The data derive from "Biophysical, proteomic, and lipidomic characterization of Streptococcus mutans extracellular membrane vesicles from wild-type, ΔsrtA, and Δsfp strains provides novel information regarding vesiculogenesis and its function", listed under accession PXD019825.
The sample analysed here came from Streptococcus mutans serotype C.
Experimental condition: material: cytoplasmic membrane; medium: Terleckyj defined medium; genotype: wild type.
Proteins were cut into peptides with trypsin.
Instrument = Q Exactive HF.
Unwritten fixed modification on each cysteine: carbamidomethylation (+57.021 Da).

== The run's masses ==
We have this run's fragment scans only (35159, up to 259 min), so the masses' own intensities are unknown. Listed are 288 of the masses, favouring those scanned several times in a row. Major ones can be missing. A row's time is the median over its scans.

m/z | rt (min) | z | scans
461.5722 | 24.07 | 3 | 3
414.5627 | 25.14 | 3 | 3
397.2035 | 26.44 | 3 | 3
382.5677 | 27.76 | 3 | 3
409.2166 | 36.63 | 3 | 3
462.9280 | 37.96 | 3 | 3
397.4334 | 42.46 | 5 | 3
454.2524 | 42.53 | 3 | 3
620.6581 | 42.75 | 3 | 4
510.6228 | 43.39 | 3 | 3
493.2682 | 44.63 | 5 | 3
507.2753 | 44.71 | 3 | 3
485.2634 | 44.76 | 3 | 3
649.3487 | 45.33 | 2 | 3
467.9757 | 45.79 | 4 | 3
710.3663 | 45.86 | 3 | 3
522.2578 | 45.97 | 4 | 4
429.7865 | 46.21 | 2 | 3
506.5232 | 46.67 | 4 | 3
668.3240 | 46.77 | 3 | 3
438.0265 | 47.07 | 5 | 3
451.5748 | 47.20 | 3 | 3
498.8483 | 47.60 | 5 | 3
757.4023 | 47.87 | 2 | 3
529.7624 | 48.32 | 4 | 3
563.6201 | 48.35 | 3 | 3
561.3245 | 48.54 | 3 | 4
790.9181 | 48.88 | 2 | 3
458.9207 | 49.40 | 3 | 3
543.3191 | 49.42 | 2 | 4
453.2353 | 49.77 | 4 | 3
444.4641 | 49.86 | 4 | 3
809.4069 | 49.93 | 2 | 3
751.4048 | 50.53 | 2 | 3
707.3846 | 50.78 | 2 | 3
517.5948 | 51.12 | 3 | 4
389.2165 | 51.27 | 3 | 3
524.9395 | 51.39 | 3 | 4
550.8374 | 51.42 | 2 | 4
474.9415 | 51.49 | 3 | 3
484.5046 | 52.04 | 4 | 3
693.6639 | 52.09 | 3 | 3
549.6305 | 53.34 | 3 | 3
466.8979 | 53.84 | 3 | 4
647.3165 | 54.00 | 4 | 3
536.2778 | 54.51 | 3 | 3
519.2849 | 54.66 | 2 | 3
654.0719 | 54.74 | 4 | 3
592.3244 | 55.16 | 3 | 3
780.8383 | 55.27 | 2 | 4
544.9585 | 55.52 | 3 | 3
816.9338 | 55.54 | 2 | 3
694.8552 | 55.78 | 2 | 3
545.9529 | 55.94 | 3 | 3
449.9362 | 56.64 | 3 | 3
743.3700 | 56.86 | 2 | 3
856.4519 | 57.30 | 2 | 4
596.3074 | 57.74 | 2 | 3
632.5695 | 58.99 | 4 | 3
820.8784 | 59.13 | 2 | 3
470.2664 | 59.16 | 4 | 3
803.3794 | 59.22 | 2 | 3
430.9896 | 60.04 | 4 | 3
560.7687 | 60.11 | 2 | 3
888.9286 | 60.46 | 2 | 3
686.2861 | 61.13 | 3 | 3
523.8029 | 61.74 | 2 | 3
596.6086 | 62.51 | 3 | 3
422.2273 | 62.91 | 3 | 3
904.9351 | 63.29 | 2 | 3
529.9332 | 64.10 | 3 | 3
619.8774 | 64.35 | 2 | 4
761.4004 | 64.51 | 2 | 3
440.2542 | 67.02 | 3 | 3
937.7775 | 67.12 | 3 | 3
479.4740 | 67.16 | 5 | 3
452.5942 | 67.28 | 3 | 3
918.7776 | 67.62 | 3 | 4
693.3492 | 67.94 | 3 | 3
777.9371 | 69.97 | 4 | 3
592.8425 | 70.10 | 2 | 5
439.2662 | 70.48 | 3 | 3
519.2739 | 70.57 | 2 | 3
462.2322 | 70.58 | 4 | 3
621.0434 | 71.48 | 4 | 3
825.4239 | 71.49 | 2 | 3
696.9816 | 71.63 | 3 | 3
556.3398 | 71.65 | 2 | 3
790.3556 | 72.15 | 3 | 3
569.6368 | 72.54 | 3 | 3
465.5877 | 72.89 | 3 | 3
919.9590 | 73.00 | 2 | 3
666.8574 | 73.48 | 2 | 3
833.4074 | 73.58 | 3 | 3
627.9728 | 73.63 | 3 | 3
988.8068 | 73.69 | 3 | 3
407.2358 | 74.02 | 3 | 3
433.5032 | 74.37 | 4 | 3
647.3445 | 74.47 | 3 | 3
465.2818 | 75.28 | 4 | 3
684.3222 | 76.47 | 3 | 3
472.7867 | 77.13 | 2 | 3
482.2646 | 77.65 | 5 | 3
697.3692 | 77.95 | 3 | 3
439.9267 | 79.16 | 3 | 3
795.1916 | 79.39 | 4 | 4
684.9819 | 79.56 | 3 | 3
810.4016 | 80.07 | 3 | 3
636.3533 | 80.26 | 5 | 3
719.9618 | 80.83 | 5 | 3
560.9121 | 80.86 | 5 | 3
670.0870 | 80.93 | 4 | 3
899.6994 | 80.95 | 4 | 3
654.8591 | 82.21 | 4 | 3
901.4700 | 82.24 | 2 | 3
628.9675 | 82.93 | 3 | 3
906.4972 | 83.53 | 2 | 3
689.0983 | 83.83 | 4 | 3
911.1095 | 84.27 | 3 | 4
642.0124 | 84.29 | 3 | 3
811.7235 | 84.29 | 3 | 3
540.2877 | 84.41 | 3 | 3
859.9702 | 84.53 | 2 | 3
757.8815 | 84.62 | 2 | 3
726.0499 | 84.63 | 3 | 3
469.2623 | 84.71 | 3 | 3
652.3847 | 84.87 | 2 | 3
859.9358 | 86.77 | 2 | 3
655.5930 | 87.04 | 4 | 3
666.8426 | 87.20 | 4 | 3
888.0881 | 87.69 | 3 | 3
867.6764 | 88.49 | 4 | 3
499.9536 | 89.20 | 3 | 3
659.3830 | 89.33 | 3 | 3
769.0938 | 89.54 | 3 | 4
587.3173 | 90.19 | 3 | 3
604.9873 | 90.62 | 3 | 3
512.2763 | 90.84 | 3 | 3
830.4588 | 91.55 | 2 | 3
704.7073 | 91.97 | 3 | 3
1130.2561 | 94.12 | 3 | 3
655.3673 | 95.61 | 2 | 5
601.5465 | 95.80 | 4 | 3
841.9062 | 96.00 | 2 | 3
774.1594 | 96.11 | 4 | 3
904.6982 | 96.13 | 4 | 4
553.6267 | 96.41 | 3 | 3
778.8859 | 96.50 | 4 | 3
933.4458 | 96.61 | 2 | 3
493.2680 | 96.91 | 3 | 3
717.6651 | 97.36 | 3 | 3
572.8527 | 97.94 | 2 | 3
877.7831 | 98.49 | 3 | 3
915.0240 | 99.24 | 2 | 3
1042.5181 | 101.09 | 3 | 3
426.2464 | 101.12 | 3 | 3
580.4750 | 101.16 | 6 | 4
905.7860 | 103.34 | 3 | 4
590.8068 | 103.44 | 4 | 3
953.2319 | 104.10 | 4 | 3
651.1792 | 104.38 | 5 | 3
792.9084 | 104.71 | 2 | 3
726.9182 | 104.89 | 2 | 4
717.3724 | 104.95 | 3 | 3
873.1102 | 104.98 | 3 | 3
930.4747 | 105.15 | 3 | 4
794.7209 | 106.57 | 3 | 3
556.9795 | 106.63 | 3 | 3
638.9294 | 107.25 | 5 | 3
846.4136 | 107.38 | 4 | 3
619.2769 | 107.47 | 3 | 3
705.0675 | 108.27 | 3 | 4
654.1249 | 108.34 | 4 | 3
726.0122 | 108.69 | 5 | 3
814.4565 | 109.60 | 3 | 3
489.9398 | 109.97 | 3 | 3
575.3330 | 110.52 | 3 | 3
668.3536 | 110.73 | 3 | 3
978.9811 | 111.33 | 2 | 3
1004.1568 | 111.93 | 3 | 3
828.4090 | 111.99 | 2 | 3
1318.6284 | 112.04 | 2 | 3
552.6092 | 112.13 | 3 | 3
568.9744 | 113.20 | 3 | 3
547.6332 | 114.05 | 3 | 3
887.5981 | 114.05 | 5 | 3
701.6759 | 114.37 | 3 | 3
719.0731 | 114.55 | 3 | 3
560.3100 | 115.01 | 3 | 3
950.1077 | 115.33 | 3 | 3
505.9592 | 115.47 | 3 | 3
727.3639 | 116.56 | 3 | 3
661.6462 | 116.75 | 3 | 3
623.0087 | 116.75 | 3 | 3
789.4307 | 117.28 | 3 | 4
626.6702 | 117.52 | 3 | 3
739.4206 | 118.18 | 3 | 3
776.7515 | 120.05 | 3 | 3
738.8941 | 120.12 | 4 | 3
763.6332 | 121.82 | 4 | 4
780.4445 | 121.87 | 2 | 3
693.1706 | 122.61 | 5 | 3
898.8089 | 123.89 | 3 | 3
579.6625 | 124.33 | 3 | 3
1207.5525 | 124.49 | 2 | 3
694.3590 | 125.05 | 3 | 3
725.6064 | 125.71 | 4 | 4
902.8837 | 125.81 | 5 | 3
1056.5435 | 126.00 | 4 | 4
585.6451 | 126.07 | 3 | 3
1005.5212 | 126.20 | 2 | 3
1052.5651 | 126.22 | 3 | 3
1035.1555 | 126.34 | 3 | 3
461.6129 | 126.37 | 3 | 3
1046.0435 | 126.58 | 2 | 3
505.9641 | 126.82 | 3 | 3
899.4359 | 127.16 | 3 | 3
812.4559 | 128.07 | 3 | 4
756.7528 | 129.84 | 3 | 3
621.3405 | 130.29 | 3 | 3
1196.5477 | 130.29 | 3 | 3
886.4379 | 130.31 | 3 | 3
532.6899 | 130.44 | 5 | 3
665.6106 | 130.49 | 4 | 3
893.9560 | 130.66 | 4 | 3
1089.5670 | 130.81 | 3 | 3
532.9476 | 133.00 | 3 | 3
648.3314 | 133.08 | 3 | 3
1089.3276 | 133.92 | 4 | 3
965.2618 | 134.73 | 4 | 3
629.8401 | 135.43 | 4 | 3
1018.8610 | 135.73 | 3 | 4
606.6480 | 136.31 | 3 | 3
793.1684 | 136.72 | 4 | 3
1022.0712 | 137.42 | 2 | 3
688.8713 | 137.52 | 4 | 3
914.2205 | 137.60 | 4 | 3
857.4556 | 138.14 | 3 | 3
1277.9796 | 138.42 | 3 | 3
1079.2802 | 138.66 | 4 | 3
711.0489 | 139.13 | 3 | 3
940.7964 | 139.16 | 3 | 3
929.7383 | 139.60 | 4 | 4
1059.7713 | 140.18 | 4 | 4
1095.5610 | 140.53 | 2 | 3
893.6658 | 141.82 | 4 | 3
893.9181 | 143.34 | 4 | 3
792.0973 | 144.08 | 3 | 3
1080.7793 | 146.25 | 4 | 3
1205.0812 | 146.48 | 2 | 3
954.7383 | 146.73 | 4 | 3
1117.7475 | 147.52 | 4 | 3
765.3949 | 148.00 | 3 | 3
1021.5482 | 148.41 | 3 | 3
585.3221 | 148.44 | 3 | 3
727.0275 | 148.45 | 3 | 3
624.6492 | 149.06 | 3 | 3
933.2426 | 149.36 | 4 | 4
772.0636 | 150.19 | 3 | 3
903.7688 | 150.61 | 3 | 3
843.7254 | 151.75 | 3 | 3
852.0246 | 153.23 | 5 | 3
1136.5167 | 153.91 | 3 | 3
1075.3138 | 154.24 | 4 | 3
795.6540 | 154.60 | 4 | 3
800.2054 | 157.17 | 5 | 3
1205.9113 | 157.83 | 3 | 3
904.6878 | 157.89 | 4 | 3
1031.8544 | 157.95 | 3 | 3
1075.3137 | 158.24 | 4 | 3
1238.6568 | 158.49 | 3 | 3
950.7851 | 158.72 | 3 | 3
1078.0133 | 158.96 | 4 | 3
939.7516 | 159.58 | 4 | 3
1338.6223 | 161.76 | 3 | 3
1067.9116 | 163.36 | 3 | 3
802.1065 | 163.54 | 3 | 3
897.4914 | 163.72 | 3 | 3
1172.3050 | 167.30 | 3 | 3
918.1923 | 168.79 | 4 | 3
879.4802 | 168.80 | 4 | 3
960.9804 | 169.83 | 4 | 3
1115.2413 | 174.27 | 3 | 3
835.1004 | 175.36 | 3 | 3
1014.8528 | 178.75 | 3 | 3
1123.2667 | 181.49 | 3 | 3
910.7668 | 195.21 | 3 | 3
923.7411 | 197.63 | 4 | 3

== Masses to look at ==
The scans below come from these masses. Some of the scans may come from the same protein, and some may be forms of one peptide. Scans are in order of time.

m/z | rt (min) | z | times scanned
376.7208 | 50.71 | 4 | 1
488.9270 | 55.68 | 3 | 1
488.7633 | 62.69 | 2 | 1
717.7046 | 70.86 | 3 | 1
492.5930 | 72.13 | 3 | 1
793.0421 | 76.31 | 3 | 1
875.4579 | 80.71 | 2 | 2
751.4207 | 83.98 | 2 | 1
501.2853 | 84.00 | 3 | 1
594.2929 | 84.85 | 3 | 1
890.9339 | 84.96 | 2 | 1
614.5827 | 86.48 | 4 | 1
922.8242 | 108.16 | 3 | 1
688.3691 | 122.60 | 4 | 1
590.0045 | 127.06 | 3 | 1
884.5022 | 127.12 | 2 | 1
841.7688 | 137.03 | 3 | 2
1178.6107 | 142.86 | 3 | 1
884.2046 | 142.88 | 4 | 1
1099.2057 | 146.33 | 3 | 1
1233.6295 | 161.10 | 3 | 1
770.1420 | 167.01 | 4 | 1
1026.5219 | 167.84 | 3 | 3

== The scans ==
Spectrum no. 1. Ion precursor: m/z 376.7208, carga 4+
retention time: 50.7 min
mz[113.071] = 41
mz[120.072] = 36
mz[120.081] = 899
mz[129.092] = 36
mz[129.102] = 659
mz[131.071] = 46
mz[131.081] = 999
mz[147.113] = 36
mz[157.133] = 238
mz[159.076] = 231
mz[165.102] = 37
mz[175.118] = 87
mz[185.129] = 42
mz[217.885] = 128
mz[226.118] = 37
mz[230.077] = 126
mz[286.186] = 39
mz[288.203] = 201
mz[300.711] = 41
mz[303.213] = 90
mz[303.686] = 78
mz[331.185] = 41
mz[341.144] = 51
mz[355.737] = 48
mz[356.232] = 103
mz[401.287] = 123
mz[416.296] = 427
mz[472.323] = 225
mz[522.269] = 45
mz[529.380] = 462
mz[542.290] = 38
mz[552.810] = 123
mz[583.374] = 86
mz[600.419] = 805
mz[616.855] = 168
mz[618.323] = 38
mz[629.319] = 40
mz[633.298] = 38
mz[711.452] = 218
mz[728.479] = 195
Assignments: 120.081 (imm F), 129.102 (y1-18), 131.081 (a2), 147.113 (y1), 157.133 (AL-28 internal), 159.076 (b2), 185.129 (AL internal), 230.077 (DN internal), 286.186 (y2-17), 300.711 (y5^2), 303.213 (y2), 356.232 (y6-17^2), 416.296 (y3), 529.380 (y4), 552.810 (y9^2), 600.419 (y5), 616.855 (y10^2), 629.319 (b6), 711.452 (y6-17), 728.479 (y6)
Best candidate: SALKDNFQALLRK - confident
Source protein: Asp23/Gls24 family envelope stress response protein (IGS65_006670, A0AAX1K0X0)

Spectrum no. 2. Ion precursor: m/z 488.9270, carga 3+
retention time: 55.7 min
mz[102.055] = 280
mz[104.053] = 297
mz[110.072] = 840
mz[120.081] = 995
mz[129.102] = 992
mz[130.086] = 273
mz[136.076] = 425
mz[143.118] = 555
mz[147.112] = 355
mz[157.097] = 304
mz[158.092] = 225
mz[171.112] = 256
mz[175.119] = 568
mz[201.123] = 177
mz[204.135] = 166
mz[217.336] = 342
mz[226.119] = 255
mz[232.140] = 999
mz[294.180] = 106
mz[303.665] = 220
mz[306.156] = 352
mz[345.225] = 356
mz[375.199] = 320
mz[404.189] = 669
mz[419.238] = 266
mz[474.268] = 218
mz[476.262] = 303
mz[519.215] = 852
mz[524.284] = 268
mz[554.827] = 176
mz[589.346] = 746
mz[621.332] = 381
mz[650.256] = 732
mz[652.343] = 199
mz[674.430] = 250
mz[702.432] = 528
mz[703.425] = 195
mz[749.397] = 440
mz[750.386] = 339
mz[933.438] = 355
Assignments: 104.053 (imm M), 110.072 (imm H), 143.118 (IG-28 internal), 158.092 (y1-17), 171.112 (IG internal), 175.119 (y1), 232.140 (y2), 306.156 (PAH internal), 404.189 (y4), 419.238 (b4), 476.262 (PAHIG internal), 519.215 (y5), 589.346 (b6), 650.256 (y6), 674.430 (a7), 702.432 (b7), 933.438 (y9)
Best candidate: IPAHIGIIMDGN[+0.9840]GR - confident
Source protein: Isoprenyl transferase (uppS, Q8DSJ7)

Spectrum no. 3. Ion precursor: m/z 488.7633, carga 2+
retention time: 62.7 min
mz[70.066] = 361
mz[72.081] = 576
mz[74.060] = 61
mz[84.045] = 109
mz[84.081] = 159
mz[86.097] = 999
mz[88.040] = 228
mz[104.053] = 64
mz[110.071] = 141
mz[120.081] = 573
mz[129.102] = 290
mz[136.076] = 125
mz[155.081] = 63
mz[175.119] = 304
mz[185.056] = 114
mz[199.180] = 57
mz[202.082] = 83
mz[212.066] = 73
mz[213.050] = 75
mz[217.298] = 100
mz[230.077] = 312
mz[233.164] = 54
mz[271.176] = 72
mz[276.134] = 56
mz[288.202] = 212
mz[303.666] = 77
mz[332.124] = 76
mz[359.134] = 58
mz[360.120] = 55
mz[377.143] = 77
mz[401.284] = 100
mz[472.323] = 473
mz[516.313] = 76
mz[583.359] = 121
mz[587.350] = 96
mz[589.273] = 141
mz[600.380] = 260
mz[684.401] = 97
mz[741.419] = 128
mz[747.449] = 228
Assignments: 84.045 (imm Q-17), 86.097 (imm L/I), 88.040 (a1), 120.081 (imm F), 175.119 (y1), 202.082 (a2), 212.066 (b2-18), 213.050 (b2-17), 230.077 (b2), 271.176 (y2-17), 276.134 (FQ internal), 288.202 (y2), 359.134 (b3-18), 360.120 (b3-17), 377.143 (b3), 401.284 (y3), 472.323 (y4), 583.359 (y5-17), 600.380 (y5), 747.449 (y6)
Best candidate: DNFQALLR - confident
Source protein: Asp23/Gls24 family envelope stress response protein (IGS65_006670, A0AAX1K0X0)

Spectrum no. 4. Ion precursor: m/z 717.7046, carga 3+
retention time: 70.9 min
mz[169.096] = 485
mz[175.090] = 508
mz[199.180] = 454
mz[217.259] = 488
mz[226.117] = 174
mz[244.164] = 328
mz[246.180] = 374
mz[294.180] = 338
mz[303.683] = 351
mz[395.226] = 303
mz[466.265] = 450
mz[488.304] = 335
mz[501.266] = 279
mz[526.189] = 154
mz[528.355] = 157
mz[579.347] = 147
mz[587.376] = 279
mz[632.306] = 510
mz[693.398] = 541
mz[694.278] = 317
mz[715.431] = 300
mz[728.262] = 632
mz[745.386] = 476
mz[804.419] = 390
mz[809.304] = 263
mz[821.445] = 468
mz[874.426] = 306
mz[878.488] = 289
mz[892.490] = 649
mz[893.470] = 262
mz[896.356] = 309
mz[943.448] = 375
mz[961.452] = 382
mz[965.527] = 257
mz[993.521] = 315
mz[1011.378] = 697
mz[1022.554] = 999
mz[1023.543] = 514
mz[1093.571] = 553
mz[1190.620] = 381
Assignments: 226.117 (PAG internal), 246.180 (y2), 488.304 (y4), 501.266 (b5), 587.376 (y5), 632.306 (b6), 715.431 (y6), 745.386 (b7), 874.426 (b8), 878.488 (y7), 943.448 (b9-18), 961.452 (b9), 965.527 (y8), 1022.554 (y9), 1093.571 (y10), 1190.620 (y11)
Best candidate: TGDKVMIESPAGSYQVEIVK - confident
Source protein: Transcription elongation factor GreA (greA, Q8DSP7)

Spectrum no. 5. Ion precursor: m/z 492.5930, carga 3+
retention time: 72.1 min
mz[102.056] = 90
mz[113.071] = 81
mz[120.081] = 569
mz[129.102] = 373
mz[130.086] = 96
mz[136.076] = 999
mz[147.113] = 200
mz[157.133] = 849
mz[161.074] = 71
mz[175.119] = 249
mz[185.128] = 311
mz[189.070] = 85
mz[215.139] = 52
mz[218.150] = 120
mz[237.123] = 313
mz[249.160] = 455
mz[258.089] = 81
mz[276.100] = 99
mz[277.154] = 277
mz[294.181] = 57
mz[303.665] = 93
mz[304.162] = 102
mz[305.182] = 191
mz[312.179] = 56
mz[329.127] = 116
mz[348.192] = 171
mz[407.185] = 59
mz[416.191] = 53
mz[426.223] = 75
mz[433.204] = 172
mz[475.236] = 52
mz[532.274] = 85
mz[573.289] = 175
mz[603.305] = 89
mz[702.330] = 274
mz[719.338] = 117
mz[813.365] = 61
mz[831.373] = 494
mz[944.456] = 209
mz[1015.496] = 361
Assignments: 102.056 (imm E), 120.081 (imm F), 136.076 (imm Y), 157.133 (a2), 175.119 (y1), 185.128 (b2), 249.160 (LY-28 internal), 277.154 (LY internal), 312.179 (y2), 348.192 (b3), 407.185 (y6-18^2), 416.191 (y6^2), 426.223 (y3), 573.289 (y4), 702.330 (y5), 813.365 (y6-18), 831.373 (y6), 944.456 (y7), 1015.496 (y8)
Best candidate: ALYLAIEEFNHR - confident
Source protein: Isoprenyl transferase (uppS, Q8DSJ7)

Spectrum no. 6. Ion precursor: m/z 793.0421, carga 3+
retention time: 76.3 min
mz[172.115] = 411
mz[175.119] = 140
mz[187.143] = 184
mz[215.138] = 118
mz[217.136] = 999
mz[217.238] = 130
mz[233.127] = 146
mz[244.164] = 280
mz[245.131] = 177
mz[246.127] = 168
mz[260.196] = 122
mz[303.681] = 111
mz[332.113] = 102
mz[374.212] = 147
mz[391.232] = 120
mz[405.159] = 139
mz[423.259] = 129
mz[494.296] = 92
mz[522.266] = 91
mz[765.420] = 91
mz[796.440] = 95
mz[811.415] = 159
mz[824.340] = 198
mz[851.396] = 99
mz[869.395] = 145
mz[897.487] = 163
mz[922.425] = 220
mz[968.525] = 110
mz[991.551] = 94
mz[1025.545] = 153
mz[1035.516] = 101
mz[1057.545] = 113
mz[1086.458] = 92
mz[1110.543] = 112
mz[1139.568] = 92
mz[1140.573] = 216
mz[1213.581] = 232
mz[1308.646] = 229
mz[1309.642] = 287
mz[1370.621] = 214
Assignments: 217.136 (a2), 245.131 (b2), 260.196 (y2), 405.159 (b3), 423.259 (y3), 494.296 (y4), 851.396 (y7-18), 869.395 (y7), 1035.516 (y9-18), 1110.543 (y10), 1308.646 (y12), 1309.642 (y12+i)
Best candidate: MICINNAHNPTGAIMDEAYLK isolated at M+1 - likely; or MICINN[+0.9840]AHNPTGAIMDEAYLK - unlikely; or MICINNAHN[+0.9840]PTGAIMDEAYLK - unlikely
Deamidation and a 13C precursor both add about 1 Da.
Source protein: Aminotransferase (IGS65_004045, A0AAX1K4P7)

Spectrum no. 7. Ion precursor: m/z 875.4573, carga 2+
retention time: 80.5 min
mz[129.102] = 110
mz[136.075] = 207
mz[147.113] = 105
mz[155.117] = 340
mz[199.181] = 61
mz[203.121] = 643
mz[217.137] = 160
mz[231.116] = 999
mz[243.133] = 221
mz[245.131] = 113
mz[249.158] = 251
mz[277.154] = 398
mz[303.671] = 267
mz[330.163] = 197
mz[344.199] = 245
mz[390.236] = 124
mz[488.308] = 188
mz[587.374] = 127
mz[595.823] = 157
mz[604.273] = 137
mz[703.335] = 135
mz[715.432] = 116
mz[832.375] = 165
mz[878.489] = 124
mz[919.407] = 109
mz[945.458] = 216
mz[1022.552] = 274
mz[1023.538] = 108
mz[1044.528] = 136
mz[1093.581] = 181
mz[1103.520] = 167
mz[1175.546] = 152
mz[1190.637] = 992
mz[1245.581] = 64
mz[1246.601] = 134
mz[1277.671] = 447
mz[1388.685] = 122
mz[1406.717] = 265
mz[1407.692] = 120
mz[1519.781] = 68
Compared with scan 4, this peptide measures about 401.19 Da lighter. Recurring here: that scan's y4, y5, y6, y7, y9, y10 and y11. Shifted by that mass: scan 4's b6 to 231.116 (b2 here), b7 to 344.199 (b3 here).
Assignments: 129.102 (y1-18), 136.075 (imm Y), 147.113 (y1), 203.121 (a2), 217.137 (MI-28 internal), 231.116 (b2), 243.133 (IE internal), 245.131 (MI internal), 330.163 (IES internal), 344.199 (b3), 488.308 (y4), 587.374 (y5), 595.823 (y11^2), 604.273 (PAGSYQ internal), 715.432 (y6), 878.489 (y7), 1022.552 (y9), 1093.581 (y10), 1190.637 (y11), 1245.581 (b12-17), 1277.671 (y12), 1388.685 (y13-18), 1406.717 (y13), 1519.781 (y14)
Best candidate: VMIESPAGSYQVEIVK - confident
Source protein: Transcription elongation factor GreA (greA, Q8DSP7)

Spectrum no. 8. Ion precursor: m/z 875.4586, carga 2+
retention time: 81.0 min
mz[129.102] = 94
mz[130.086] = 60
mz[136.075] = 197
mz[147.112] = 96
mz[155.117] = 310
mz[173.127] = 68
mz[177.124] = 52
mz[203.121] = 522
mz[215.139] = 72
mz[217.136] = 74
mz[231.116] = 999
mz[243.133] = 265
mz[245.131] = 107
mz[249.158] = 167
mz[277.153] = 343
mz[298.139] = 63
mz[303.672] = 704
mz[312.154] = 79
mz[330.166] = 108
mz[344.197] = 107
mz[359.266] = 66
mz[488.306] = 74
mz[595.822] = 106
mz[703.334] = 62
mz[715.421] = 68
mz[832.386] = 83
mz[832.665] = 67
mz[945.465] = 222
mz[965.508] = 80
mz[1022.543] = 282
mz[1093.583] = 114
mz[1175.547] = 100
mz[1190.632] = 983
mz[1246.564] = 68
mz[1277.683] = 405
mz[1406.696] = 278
The same precursor as scan 7. Recurring here: that scan's y4, y6, y9, y10, y11, y11^2, y12 and y13.
Assignments: 129.102 (y1-18), 130.086 (y1-17), 136.075 (imm Y), 147.112 (y1), 203.121 (a2), 215.139 (IE-28 internal), 217.136 (MI-28 internal), 231.116 (b2), 243.133 (IE internal), 245.131 (MI internal), 312.154 (IES-18 internal), 330.166 (IES internal), 344.197 (b3), 359.266 (y3), 488.306 (y4), 595.822 (y11^2), 715.421 (y6), 1022.543 (y9), 1093.583 (y10), 1190.632 (y11), 1277.683 (y12), 1406.696 (y13)
Best candidate: VMIESPAGSYQVEIVK - confident
Source protein: Transcription elongation factor GreA (greA, Q8DSP7)

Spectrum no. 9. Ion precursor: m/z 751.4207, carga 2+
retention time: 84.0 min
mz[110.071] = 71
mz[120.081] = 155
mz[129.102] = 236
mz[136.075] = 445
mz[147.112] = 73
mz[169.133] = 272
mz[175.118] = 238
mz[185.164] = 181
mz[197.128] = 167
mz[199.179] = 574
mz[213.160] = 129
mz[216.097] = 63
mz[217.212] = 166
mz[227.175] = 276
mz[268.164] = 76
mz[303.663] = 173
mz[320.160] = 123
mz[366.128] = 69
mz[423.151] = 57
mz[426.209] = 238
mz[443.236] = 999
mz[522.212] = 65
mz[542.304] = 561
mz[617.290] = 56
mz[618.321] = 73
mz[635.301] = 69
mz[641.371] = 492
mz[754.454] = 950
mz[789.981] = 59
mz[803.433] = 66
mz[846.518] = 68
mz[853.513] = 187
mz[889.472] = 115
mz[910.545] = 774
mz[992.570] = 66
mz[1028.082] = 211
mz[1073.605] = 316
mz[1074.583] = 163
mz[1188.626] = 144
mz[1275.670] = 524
Assignments: 136.075 (imm Y), 169.133 (VP-28 internal), 175.118 (y1), 185.164 (VL-28 internal), 197.128 (VP internal), 199.179 (a2), 213.160 (VL internal), 227.175 (b2), 320.160 (YGV internal), 366.128 (SDY internal), 423.151 (SDYG internal), 426.209 (y4-17), 443.236 (y4), 542.304 (y5), 641.371 (y6), 754.454 (y7), 910.545 (y9), 1073.605 (y10), 1188.626 (y11), 1275.670 (y12)
Best candidate: LLSDYGVLVVPGNR - confident
Source protein: Aminotransferase (IGS65_004045, A0AAX1K4P7)

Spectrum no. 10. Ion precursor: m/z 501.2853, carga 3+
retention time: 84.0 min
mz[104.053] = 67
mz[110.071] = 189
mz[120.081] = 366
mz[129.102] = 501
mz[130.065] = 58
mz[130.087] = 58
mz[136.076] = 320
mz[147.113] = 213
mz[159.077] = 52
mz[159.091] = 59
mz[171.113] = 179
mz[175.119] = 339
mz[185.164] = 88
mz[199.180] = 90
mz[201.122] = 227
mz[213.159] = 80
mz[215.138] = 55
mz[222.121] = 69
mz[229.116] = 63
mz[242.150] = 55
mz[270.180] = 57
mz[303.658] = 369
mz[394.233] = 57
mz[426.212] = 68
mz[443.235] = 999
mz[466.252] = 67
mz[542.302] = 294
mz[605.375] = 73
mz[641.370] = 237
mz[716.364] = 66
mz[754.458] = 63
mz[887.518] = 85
Same neutral mass as scan 9, at another charge and at about the same time. The peaks in common include that scan's y1, y4, y5, y6 and y7.
Assignments: 136.076 (imm Y), 175.119 (y1), 185.164 (VL-28 internal), 199.180 (a2), 201.122 (LS internal), 213.159 (VL internal), 222.121 (y4^2), 270.180 (GVL internal), 426.212 (y4-17), 443.235 (y4), 542.302 (y5), 641.370 (y6), 754.458 (y7)
Best candidate: LLSDYGVLVVPGNR - probable
Source protein: Aminotransferase (IGS65_004045, A0AAX1K4P7)

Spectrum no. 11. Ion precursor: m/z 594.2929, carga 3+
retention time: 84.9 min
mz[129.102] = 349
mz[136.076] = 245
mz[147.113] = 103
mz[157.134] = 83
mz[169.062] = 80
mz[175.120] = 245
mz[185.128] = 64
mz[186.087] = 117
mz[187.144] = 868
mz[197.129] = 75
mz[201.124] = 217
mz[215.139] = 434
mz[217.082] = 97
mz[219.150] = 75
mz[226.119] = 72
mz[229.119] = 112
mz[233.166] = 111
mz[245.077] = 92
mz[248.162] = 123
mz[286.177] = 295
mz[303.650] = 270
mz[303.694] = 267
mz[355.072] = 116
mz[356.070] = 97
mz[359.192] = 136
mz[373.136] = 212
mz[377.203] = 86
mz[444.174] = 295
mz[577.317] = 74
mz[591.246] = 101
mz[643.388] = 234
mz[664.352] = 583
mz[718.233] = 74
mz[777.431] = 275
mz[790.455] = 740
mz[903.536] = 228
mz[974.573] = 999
Assignments: 129.102 (y1-18), 147.113 (y1), 217.082 (a2), 245.077 (b2), 248.162 (y2), 359.192 (y3-18), 373.136 (b3), 377.203 (y3), 444.174 (b4), 577.317 (y5), 591.246 (b5), 664.352 (y6), 777.431 (y7)
Best candidate: DEQAFVEGQISSIETK - confident
Source protein: Transcription elongation factor GreA (greA, Q8DSP7)
Looks chimeric with: TIAIFINQLR (2+, m/z 594.86): 175.120 (y1), 215.139 (b2), 286.177 (b3), 643.388 (y5), 790.455 (y6), 903.536 (y7), 974.573 (y8)

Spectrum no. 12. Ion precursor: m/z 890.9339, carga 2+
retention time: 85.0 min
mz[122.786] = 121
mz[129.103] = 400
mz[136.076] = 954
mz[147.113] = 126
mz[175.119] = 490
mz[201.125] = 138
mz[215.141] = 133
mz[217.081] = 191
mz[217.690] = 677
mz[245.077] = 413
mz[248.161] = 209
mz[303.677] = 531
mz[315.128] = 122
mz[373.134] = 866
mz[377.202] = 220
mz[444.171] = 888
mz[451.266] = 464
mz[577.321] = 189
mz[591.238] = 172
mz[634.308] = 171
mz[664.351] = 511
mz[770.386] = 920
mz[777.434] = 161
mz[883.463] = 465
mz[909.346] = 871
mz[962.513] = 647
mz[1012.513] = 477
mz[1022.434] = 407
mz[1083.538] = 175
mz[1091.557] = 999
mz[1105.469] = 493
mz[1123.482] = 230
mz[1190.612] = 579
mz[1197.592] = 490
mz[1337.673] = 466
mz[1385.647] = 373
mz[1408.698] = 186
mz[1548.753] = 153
The same neutral mass as scan 11, at another charge and at about the same time. Recurring here: scan 11's b4, b5, y1, y2, y3, y5, y6 and y7.
Assignments: 129.103 (y1-18), 147.113 (y1), 201.125 (IS internal), 217.081 (a2), 245.077 (b2), 248.161 (y2), 315.128 (EGQ internal), 373.134 (b3), 377.202 (y3), 444.171 (b4), 577.321 (y5), 591.238 (b5), 664.351 (y6), 777.434 (y7), 962.513 (y9), 1091.557 (y10), 1190.612 (y11)
Best candidate: DEQAFVEGQISSIETK - confident
Source protein: Transcription elongation factor GreA (greA, Q8DSP7)

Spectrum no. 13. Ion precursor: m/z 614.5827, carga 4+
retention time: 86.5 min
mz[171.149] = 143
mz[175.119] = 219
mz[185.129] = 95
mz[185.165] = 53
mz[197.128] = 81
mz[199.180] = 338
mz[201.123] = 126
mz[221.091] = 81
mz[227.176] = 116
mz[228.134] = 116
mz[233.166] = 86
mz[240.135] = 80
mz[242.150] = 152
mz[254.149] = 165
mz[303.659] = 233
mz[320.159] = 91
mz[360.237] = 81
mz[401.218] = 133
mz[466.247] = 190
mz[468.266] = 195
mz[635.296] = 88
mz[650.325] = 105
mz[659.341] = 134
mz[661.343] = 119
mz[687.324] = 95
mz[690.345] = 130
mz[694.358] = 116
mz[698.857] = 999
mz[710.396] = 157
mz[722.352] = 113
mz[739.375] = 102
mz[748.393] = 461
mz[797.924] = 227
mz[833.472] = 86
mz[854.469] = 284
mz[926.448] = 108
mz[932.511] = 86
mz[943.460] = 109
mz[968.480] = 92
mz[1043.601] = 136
Assignments: 175.119 (y1), 197.128 (VP internal), 199.180 (a2), 201.123 (LS internal), 221.091 (YG internal), 227.176 (b2), 254.149 (VPG internal), 320.159 (YGV internal), 466.247 (y12^3), 468.266 (y4), 650.325 (y11^2), 687.324 (PGNRFD internal), 690.345 (y12-17^2), 698.857 (y12^2), 710.396 (y6), 739.375 (y13-18^2), 748.393 (b7), 797.924 (y14^2), 854.469 (y15^2), 932.511 (y17^2)
Best candidate: LLSDYGVLVVPGNRFDIEGHVR - probable
Source protein: Aminotransferase (IGS65_004045, A0AAX1K4P7)

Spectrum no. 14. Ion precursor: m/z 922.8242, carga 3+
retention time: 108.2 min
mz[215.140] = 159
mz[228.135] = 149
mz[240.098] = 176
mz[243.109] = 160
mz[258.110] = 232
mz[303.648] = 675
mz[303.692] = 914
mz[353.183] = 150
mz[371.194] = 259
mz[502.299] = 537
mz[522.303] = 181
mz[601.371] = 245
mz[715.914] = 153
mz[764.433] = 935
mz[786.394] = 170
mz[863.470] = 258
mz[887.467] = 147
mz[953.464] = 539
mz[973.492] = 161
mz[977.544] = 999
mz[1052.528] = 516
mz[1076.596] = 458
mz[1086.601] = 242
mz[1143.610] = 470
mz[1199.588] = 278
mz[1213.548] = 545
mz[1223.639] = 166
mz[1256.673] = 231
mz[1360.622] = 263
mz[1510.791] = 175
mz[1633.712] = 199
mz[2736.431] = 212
Assignments: 502.299 (y4), 601.371 (y5), 764.433 (y6), 973.492 (b8), 977.544 (y8), 1076.596 (y9), 1086.601 (b9), 1143.610 (b10), 1223.639 (y10)
Best candidate: VKFNLENQLGITADM[+15.9949]VNVYVQNIK - probable
Source protein: Asp23/Gls24 family envelope stress response protein (IGS65_006670, A0AAX1K0X0)

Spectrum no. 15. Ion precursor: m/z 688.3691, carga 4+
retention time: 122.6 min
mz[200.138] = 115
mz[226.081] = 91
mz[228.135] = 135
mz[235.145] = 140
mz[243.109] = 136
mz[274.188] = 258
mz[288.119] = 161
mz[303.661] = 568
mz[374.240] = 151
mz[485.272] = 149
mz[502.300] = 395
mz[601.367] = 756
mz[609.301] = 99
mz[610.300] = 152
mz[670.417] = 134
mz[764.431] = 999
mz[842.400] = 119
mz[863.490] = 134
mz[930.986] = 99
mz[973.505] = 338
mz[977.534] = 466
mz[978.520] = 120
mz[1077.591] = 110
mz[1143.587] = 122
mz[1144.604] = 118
Compared with scan 14, this peptide measures about 16.00 Da lighter. Shared peaks include that scan's b8, y4, y5, y6 and y8.
Assignments: 200.138 (NL-28 internal), 228.135 (NL internal), 243.109 (NQ internal), 288.119 (TAD internal), 374.240 (y3), 485.272 (y4-17), 502.300 (y4), 601.367 (y5), 764.431 (y6), 863.490 (y7), 973.505 (b8), 977.534 (y8)
Best candidate: VKFNLENQLGITADMVNVYVQNIK - probable
Source protein: Asp23/Gls24 family envelope stress response protein (IGS65_006670, A0AAX1K0X0)

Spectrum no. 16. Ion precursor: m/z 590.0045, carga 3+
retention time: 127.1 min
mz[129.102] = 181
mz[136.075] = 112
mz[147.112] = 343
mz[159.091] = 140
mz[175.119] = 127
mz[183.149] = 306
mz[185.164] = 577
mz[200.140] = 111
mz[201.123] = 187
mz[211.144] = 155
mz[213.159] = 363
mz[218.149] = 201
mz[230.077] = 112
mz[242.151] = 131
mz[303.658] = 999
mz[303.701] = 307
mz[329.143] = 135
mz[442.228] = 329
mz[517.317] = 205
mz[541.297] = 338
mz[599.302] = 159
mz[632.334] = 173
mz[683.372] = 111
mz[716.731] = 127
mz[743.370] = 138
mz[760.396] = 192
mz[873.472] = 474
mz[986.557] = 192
Assignments: 129.102 (y1-18), 147.112 (y1), 159.091 (imm W), 185.164 (a2), 200.140 (y2-18), 201.123 (y2-17), 213.159 (b2), 218.149 (y2), 230.077 (DN internal), 242.151 (LQ internal), 329.143 (VDN internal), 442.228 (VDNL internal), 517.317 (y4), 541.297 (b5), 632.334 (y5), 743.370 (y6-17), 760.396 (y6), 873.472 (y7), 986.557 (y8)
Best candidate: IVVDNLQILQDWLAK - confident
Source protein: Aminotransferase (IGS65_004045, A0AAX1K4P7)

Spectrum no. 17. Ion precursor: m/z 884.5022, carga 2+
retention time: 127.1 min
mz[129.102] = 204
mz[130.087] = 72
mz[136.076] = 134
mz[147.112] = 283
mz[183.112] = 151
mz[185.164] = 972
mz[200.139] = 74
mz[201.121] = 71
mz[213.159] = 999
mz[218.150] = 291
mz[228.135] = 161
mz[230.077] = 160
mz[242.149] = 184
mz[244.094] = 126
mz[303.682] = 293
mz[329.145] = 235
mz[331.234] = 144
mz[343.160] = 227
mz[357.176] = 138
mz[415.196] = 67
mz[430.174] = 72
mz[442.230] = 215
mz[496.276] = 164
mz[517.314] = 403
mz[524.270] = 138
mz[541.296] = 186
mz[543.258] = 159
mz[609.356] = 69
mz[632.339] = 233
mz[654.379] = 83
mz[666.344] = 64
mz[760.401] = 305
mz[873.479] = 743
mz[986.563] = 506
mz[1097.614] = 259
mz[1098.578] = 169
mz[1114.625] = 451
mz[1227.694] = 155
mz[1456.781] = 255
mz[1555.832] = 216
Same neutral mass as scan 16, in a different charge state and at about the same time. Shared peaks include scan 16's b5, y1, y2, y4, y5, y6, y7 and y8.
Assignments: 129.102 (y1-18), 130.087 (y1-17), 147.112 (y1), 185.164 (a2), 200.139 (y2-18), 201.121 (y2-17), 213.159 (b2), 218.150 (y2), 228.135 (NL internal), 230.077 (DN internal), 242.149 (LQ internal), 244.094 (QD internal), 329.145 (VDN internal), 331.234 (y3), 343.160 (DNL internal), 357.176 (LQD internal), 415.196 (DWL internal), 430.174 (QDW internal), 442.230 (VDNL internal), 517.314 (y4), 524.270 (b5-17), 541.296 (b5), 543.258 (LQDW internal), 632.339 (y5), 654.379 (b6), 760.401 (y6), 873.479 (y7), 986.563 (y8), 1097.614 (y9-17), 1114.625 (y9), 1227.694 (y10), 1456.781 (y12), 1555.832 (y13)
Best candidate: IVVDNLQILQDWLAK - confident
Source protein: Aminotransferase (IGS65_004045, A0AAX1K4P7)

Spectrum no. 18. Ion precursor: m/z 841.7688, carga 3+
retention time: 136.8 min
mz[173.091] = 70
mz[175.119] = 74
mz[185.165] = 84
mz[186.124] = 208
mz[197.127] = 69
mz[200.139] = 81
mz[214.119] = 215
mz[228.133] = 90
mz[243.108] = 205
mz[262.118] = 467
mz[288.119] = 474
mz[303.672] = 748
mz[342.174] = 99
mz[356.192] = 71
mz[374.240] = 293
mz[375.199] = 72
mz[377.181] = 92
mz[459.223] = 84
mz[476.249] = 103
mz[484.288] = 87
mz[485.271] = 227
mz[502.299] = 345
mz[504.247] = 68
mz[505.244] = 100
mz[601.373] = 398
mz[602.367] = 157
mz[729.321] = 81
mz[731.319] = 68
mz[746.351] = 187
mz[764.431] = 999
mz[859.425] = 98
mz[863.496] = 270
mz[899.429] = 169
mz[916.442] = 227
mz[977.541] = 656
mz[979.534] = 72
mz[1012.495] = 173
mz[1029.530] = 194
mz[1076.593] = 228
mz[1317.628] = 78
Compared with scan 15, the neutral mass is about 227.16 Da lighter. Recurring here: that scan's y3, y4, y5, y6, y7 and y8. Moved by the same mass: that scan's b8 to 746.351 (b6 here).
Assignments: 173.091 (TA internal), 186.124 (VN-28 internal), 200.139 (NL-28 internal), 214.119 (VN internal), 228.133 (NL internal), 243.108 (NQ internal), 262.118 (b2), 288.119 (TAD internal), 356.192 (NQL internal), 374.240 (y3), 375.199 (b3), 377.181 (NVY internal), 476.249 (a4), 484.288 (y4-18), 485.271 (y4-17), 502.299 (y4), 504.247 (b4), 601.373 (y5), 729.321 (b6-17), 746.351 (b6), 764.431 (y6), 859.425 (b7), 863.496 (y7), 899.429 (b8-17), 916.442 (b8), 977.541 (y8), 1012.495 (b9-17), 1029.530 (b9), 1076.593 (y9)
Best candidate: FNLENQLGITADMVNVYVQNIK - confident
Source protein: Asp23/Gls24 family envelope stress response protein (IGS65_006670, A0AAX1K0X0)

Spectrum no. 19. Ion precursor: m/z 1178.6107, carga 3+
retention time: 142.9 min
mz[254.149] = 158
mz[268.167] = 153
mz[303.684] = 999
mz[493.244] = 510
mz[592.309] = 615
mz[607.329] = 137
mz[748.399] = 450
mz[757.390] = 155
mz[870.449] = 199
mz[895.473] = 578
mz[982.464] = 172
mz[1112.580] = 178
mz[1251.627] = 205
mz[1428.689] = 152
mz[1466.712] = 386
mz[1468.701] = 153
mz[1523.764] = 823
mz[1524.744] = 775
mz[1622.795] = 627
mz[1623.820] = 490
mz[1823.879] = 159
Assignments: 493.244 (y5), 592.309 (y6), 748.399 (y8), 757.390 (b7), 870.449 (b8), 895.473 (y9), 982.464 (b9-17), 1112.580 (b10), 1251.627 (y12), 1428.689 (b13), 1466.712 (y15), 1523.764 (y16), 1622.795 (y17), 1623.820 (b15-17)
Best candidate: INTKDGQIELSNDVIATVVGGSANEIFGVVGMASK - probable
Source protein: Asp23/Gls24 family envelope stress response protein (IGS65_006670, A0AAX1K0X0)

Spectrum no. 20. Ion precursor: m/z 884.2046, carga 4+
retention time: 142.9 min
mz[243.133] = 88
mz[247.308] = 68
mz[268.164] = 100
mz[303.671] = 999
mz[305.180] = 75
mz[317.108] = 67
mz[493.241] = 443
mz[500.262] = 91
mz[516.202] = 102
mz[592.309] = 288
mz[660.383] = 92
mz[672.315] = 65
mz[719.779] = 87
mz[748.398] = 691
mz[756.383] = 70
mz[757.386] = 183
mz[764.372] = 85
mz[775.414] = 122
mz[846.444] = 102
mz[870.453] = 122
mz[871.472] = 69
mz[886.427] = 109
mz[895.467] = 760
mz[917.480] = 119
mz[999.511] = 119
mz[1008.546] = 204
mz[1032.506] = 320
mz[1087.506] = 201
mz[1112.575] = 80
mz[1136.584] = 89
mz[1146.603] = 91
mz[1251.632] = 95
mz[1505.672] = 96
Same neutral mass as scan 19, in a different charge state and at about the same time. The peaks in common include scan 19's b7, b8, b10, y5, y6, y8, y9 and y12.
Assignments: 243.133 (IE internal), 305.180 (y3), 317.108 (SND internal), 493.241 (y5), 500.262 (b9^2), 592.309 (y6), 748.398 (y8), 757.386 (b7), 764.372 (b14^2), 870.453 (b8), 895.467 (y9), 999.511 (b9), 1008.546 (y10), 1112.575 (b10), 1251.632 (y12)
Best candidate: INTKDGQIELSNDVIATVVGGSANEIFGVVGMASK - probable
Source protein: Asp23/Gls24 family envelope stress response protein (IGS65_006670, A0AAX1K0X0)

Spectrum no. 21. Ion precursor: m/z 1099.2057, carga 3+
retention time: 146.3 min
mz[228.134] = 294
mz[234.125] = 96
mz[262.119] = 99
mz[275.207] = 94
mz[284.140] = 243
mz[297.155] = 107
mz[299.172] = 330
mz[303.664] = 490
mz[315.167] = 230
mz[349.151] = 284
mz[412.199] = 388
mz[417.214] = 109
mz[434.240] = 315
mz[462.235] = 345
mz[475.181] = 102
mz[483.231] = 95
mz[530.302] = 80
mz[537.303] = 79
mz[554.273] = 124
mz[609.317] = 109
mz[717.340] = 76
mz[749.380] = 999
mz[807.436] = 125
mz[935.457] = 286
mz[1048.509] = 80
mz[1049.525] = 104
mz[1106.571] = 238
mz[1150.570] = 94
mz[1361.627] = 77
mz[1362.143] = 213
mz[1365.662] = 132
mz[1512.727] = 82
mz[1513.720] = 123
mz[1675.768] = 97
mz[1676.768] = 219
Assignments: 275.207 (y2), 297.155 (b3-18), 315.167 (b3), 349.151 (SNF internal), 412.199 (PWQ internal), 434.240 (a4), 462.235 (b4), 475.181 (PDFD internal), 483.231 (PWQA internal), 537.303 (y4), 554.273 (PWQAA internal), 749.380 (y6), 935.457 (y7), 1361.627 (b12-17), 1365.662 (y11), 1512.727 (y12), 1513.720 (y12+i), 1675.768 (y13)
Best candidate: LSNFLPWQAAYSELYFTDTLWPDFDKK - probable
Source protein: Isoprenyl transferase (uppS, Q8DSJ7)

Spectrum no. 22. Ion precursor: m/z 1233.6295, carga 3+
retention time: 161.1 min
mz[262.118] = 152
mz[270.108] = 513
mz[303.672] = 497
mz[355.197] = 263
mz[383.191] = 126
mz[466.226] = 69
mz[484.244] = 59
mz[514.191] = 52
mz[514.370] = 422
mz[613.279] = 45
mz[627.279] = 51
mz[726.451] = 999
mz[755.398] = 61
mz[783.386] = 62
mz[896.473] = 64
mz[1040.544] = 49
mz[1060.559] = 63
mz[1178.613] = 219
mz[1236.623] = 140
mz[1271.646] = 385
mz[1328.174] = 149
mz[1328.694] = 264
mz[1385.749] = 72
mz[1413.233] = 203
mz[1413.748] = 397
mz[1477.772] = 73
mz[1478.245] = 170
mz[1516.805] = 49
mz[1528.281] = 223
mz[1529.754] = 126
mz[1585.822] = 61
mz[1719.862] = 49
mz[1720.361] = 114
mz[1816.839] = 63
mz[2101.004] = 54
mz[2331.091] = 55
Assignments: 262.118 (b2), 270.108 (PGD internal), 383.191 (PGDI internal), 514.191 (b5-17), 514.370 (y4), 613.279 (PGDITE internal), 627.279 (b6-17), 726.451 (y6), 1040.544 (y17^2), 1178.613 (y19^2), 1271.646 (y21^2), 1328.174 (y22^2), 1413.233 (y24^2), 1477.772 (y25^2), 1516.805 (y12-17), 1528.281 (y26^2)
Best candidate: FNPGDITEGLIADYLMTSNLPYLYRDPDLIIR - probable
Source protein: Isoprenyl transferase (uppS, Q8DSJ7)

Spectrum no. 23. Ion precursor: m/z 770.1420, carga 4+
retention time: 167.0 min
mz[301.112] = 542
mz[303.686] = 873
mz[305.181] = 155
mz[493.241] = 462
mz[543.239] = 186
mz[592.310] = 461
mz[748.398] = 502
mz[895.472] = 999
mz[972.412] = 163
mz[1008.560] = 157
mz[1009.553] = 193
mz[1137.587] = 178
Compared with scan 20, the neutral mass is about 456.25 Da lighter. Recurring here: scan 20's y3, y5, y6, y8, y9 and y10.
Assignments: 301.112 (b3), 305.181 (y3), 493.241 (y5), 543.239 (b5), 592.310 (y6), 748.398 (y8), 895.472 (y9), 972.412 (b9), 1008.560 (y10), 1137.587 (y11)
Best candidate: DGQIELSNDVIATVVGGSANEIFGVVGMASK - probable
Source protein: Asp23/Gls24 family envelope stress response protein (IGS65_006670, A0AAX1K0X0)

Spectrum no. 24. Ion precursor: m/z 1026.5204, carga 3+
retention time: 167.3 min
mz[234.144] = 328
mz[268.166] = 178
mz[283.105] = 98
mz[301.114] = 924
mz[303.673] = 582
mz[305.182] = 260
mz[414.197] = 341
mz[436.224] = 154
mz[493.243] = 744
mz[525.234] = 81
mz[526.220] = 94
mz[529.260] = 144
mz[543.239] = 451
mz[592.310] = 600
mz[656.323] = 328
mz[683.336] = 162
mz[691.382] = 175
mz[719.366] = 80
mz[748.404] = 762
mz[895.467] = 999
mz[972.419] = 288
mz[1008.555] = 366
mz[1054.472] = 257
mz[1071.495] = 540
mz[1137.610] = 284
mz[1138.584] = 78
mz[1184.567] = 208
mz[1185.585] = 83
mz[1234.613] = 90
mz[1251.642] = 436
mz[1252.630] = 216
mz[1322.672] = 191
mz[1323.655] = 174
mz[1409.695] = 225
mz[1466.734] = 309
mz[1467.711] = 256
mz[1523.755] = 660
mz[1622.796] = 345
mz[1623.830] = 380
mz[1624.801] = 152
Same neutral mass as scan 23, at another charge and at about the same time. The peaks in common include that scan's b9, y3, y5, y6, y8, y9, y10 and y11.
Assignments: 234.144 (y2), 283.105 (b3-18), 301.114 (b3), 305.182 (y3), 414.197 (b4), 436.224 (y4), 493.243 (y5), 525.234 (b5-18), 526.220 (b5-17), 543.239 (b5), 592.310 (y6), 656.323 (b6), 691.382 (y7), 748.404 (y8), 895.467 (y9), 972.419 (b9), 1008.555 (y10), 1054.472 (b10-17), 1071.495 (b10), 1137.610 (y11), 1184.567 (b11), 1234.613 (y12-17), 1251.642 (y12), 1322.672 (y13), 1323.655 (y27-18^2), 1409.695 (y14), 1466.734 (y15), 1523.755 (y16), 1622.796 (y17)
Best candidate: DGQIELSNDVIATVVGGSANEIFGVVGMASK - confident
Source protein: Asp23/Gls24 family envelope stress response protein (IGS65_006670, A0AAX1K0X0)

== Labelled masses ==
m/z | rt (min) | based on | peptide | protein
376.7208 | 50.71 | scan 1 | SALKDNFQALLRK | Asp23/Gls24 family envelope stress response protein (A0AAX1K0X0)
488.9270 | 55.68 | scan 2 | IPAHIGIIMDGN[+0.9840]GR | uppS
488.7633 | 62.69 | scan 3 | DNFQALLR | Asp23/Gls24 family envelope stress response protein (A0AAX1K0X0)
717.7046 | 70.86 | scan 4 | TGDKVMIESPAGSYQVEIVK | greA
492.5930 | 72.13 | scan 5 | ALYLAIEEFNHR | uppS
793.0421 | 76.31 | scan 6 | MICINNAHNPTGAIMDEAYLK isolated at M+1 (uncertain) | Aminotransferase (A0AAX1K4P7)
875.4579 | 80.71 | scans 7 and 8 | VMIESPAGSYQVEIVK | greA
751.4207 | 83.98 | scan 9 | LLSDYGVLVVPGNR | Aminotransferase (A0AAX1K4P7)
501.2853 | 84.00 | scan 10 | LLSDYGVLVVPGNR | Aminotransferase (A0AAX1K4P7)
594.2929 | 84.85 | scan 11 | DEQAFVEGQISSIETK | greA
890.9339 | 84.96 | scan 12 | DEQAFVEGQISSIETK | greA
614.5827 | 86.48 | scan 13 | LLSDYGVLVVPGNRFDIEGHVR | Aminotransferase (A0AAX1K4P7)
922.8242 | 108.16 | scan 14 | VKFNLENQLGITADM[+15.9949]VNVYVQNIK | Asp23/Gls24 family envelope stress response protein (A0AAX1K0X0)
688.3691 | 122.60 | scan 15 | VKFNLENQLGITADMVNVYVQNIK | Asp23/Gls24 family envelope stress response protein (A0AAX1K0X0)
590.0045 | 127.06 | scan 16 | IVVDNLQILQDWLAK | Aminotransferase (A0AAX1K4P7)
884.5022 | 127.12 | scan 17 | IVVDNLQILQDWLAK | Aminotransferase (A0AAX1K4P7)
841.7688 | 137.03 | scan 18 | FNLENQLGITADMVNVYVQNIK | Asp23/Gls24 family envelope stress response protein (A0AAX1K0X0)
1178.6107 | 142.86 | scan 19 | INTKDGQIELSNDVIATVVGGSANEIFGVVGMASK | Asp23/Gls24 family envelope stress response protein (A0AAX1K0X0)
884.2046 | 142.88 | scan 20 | INTKDGQIELSNDVIATVVGGSANEIFGVVGMASK | Asp23/Gls24 family envelope stress response protein (A0AAX1K0X0)
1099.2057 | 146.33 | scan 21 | LSNFLPWQAAYSELYFTDTLWPDFDKK | uppS
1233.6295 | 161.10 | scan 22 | FNPGDITEGLIADYLMTSNLPYLYRDPDLIIR | uppS
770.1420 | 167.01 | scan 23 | DGQIELSNDVIATVVGGSANEIFGVVGMASK | Asp23/Gls24 family envelope stress response protein (A0AAX1K0X0)
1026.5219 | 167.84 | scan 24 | DGQIELSNDVIATVVGGSANEIFGVVGMASK | Asp23/Gls24 family envelope stress response protein (A0AAX1K0X0)

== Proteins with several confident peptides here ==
- Scans 1, 3, 14, 15, 18, 19, 20, 23 and 24: 6 peptides of Asp23/Gls24 family envelope stress response protein (IGS65_006670, A0AAX1K0X0). These scans cover residues 5-52 and 93-116 of its 121 residues.
- Scans 2, 5, 21 and 22: 4 peptides of Isoprenyl transferase (uppS, Q8DSJ7). These scans cover residues 16-29, 166-197 and 204-242 of its 249 residues.
- Scans 4, 7, 8, 11 and 12: 3 peptides of Transcription elongation factor GreA (greA, Q8DSP7). These scans cover residues 55-70 and 136-155 of its 160 residues.
- Scans 6, 9, 10, 13, 16 and 17: 4 peptides of Aminotransferase (IGS65_004045, A0AAX1K4P7). These scans cover residues 156-176, 280-294 and 326-347 of its 378 residues.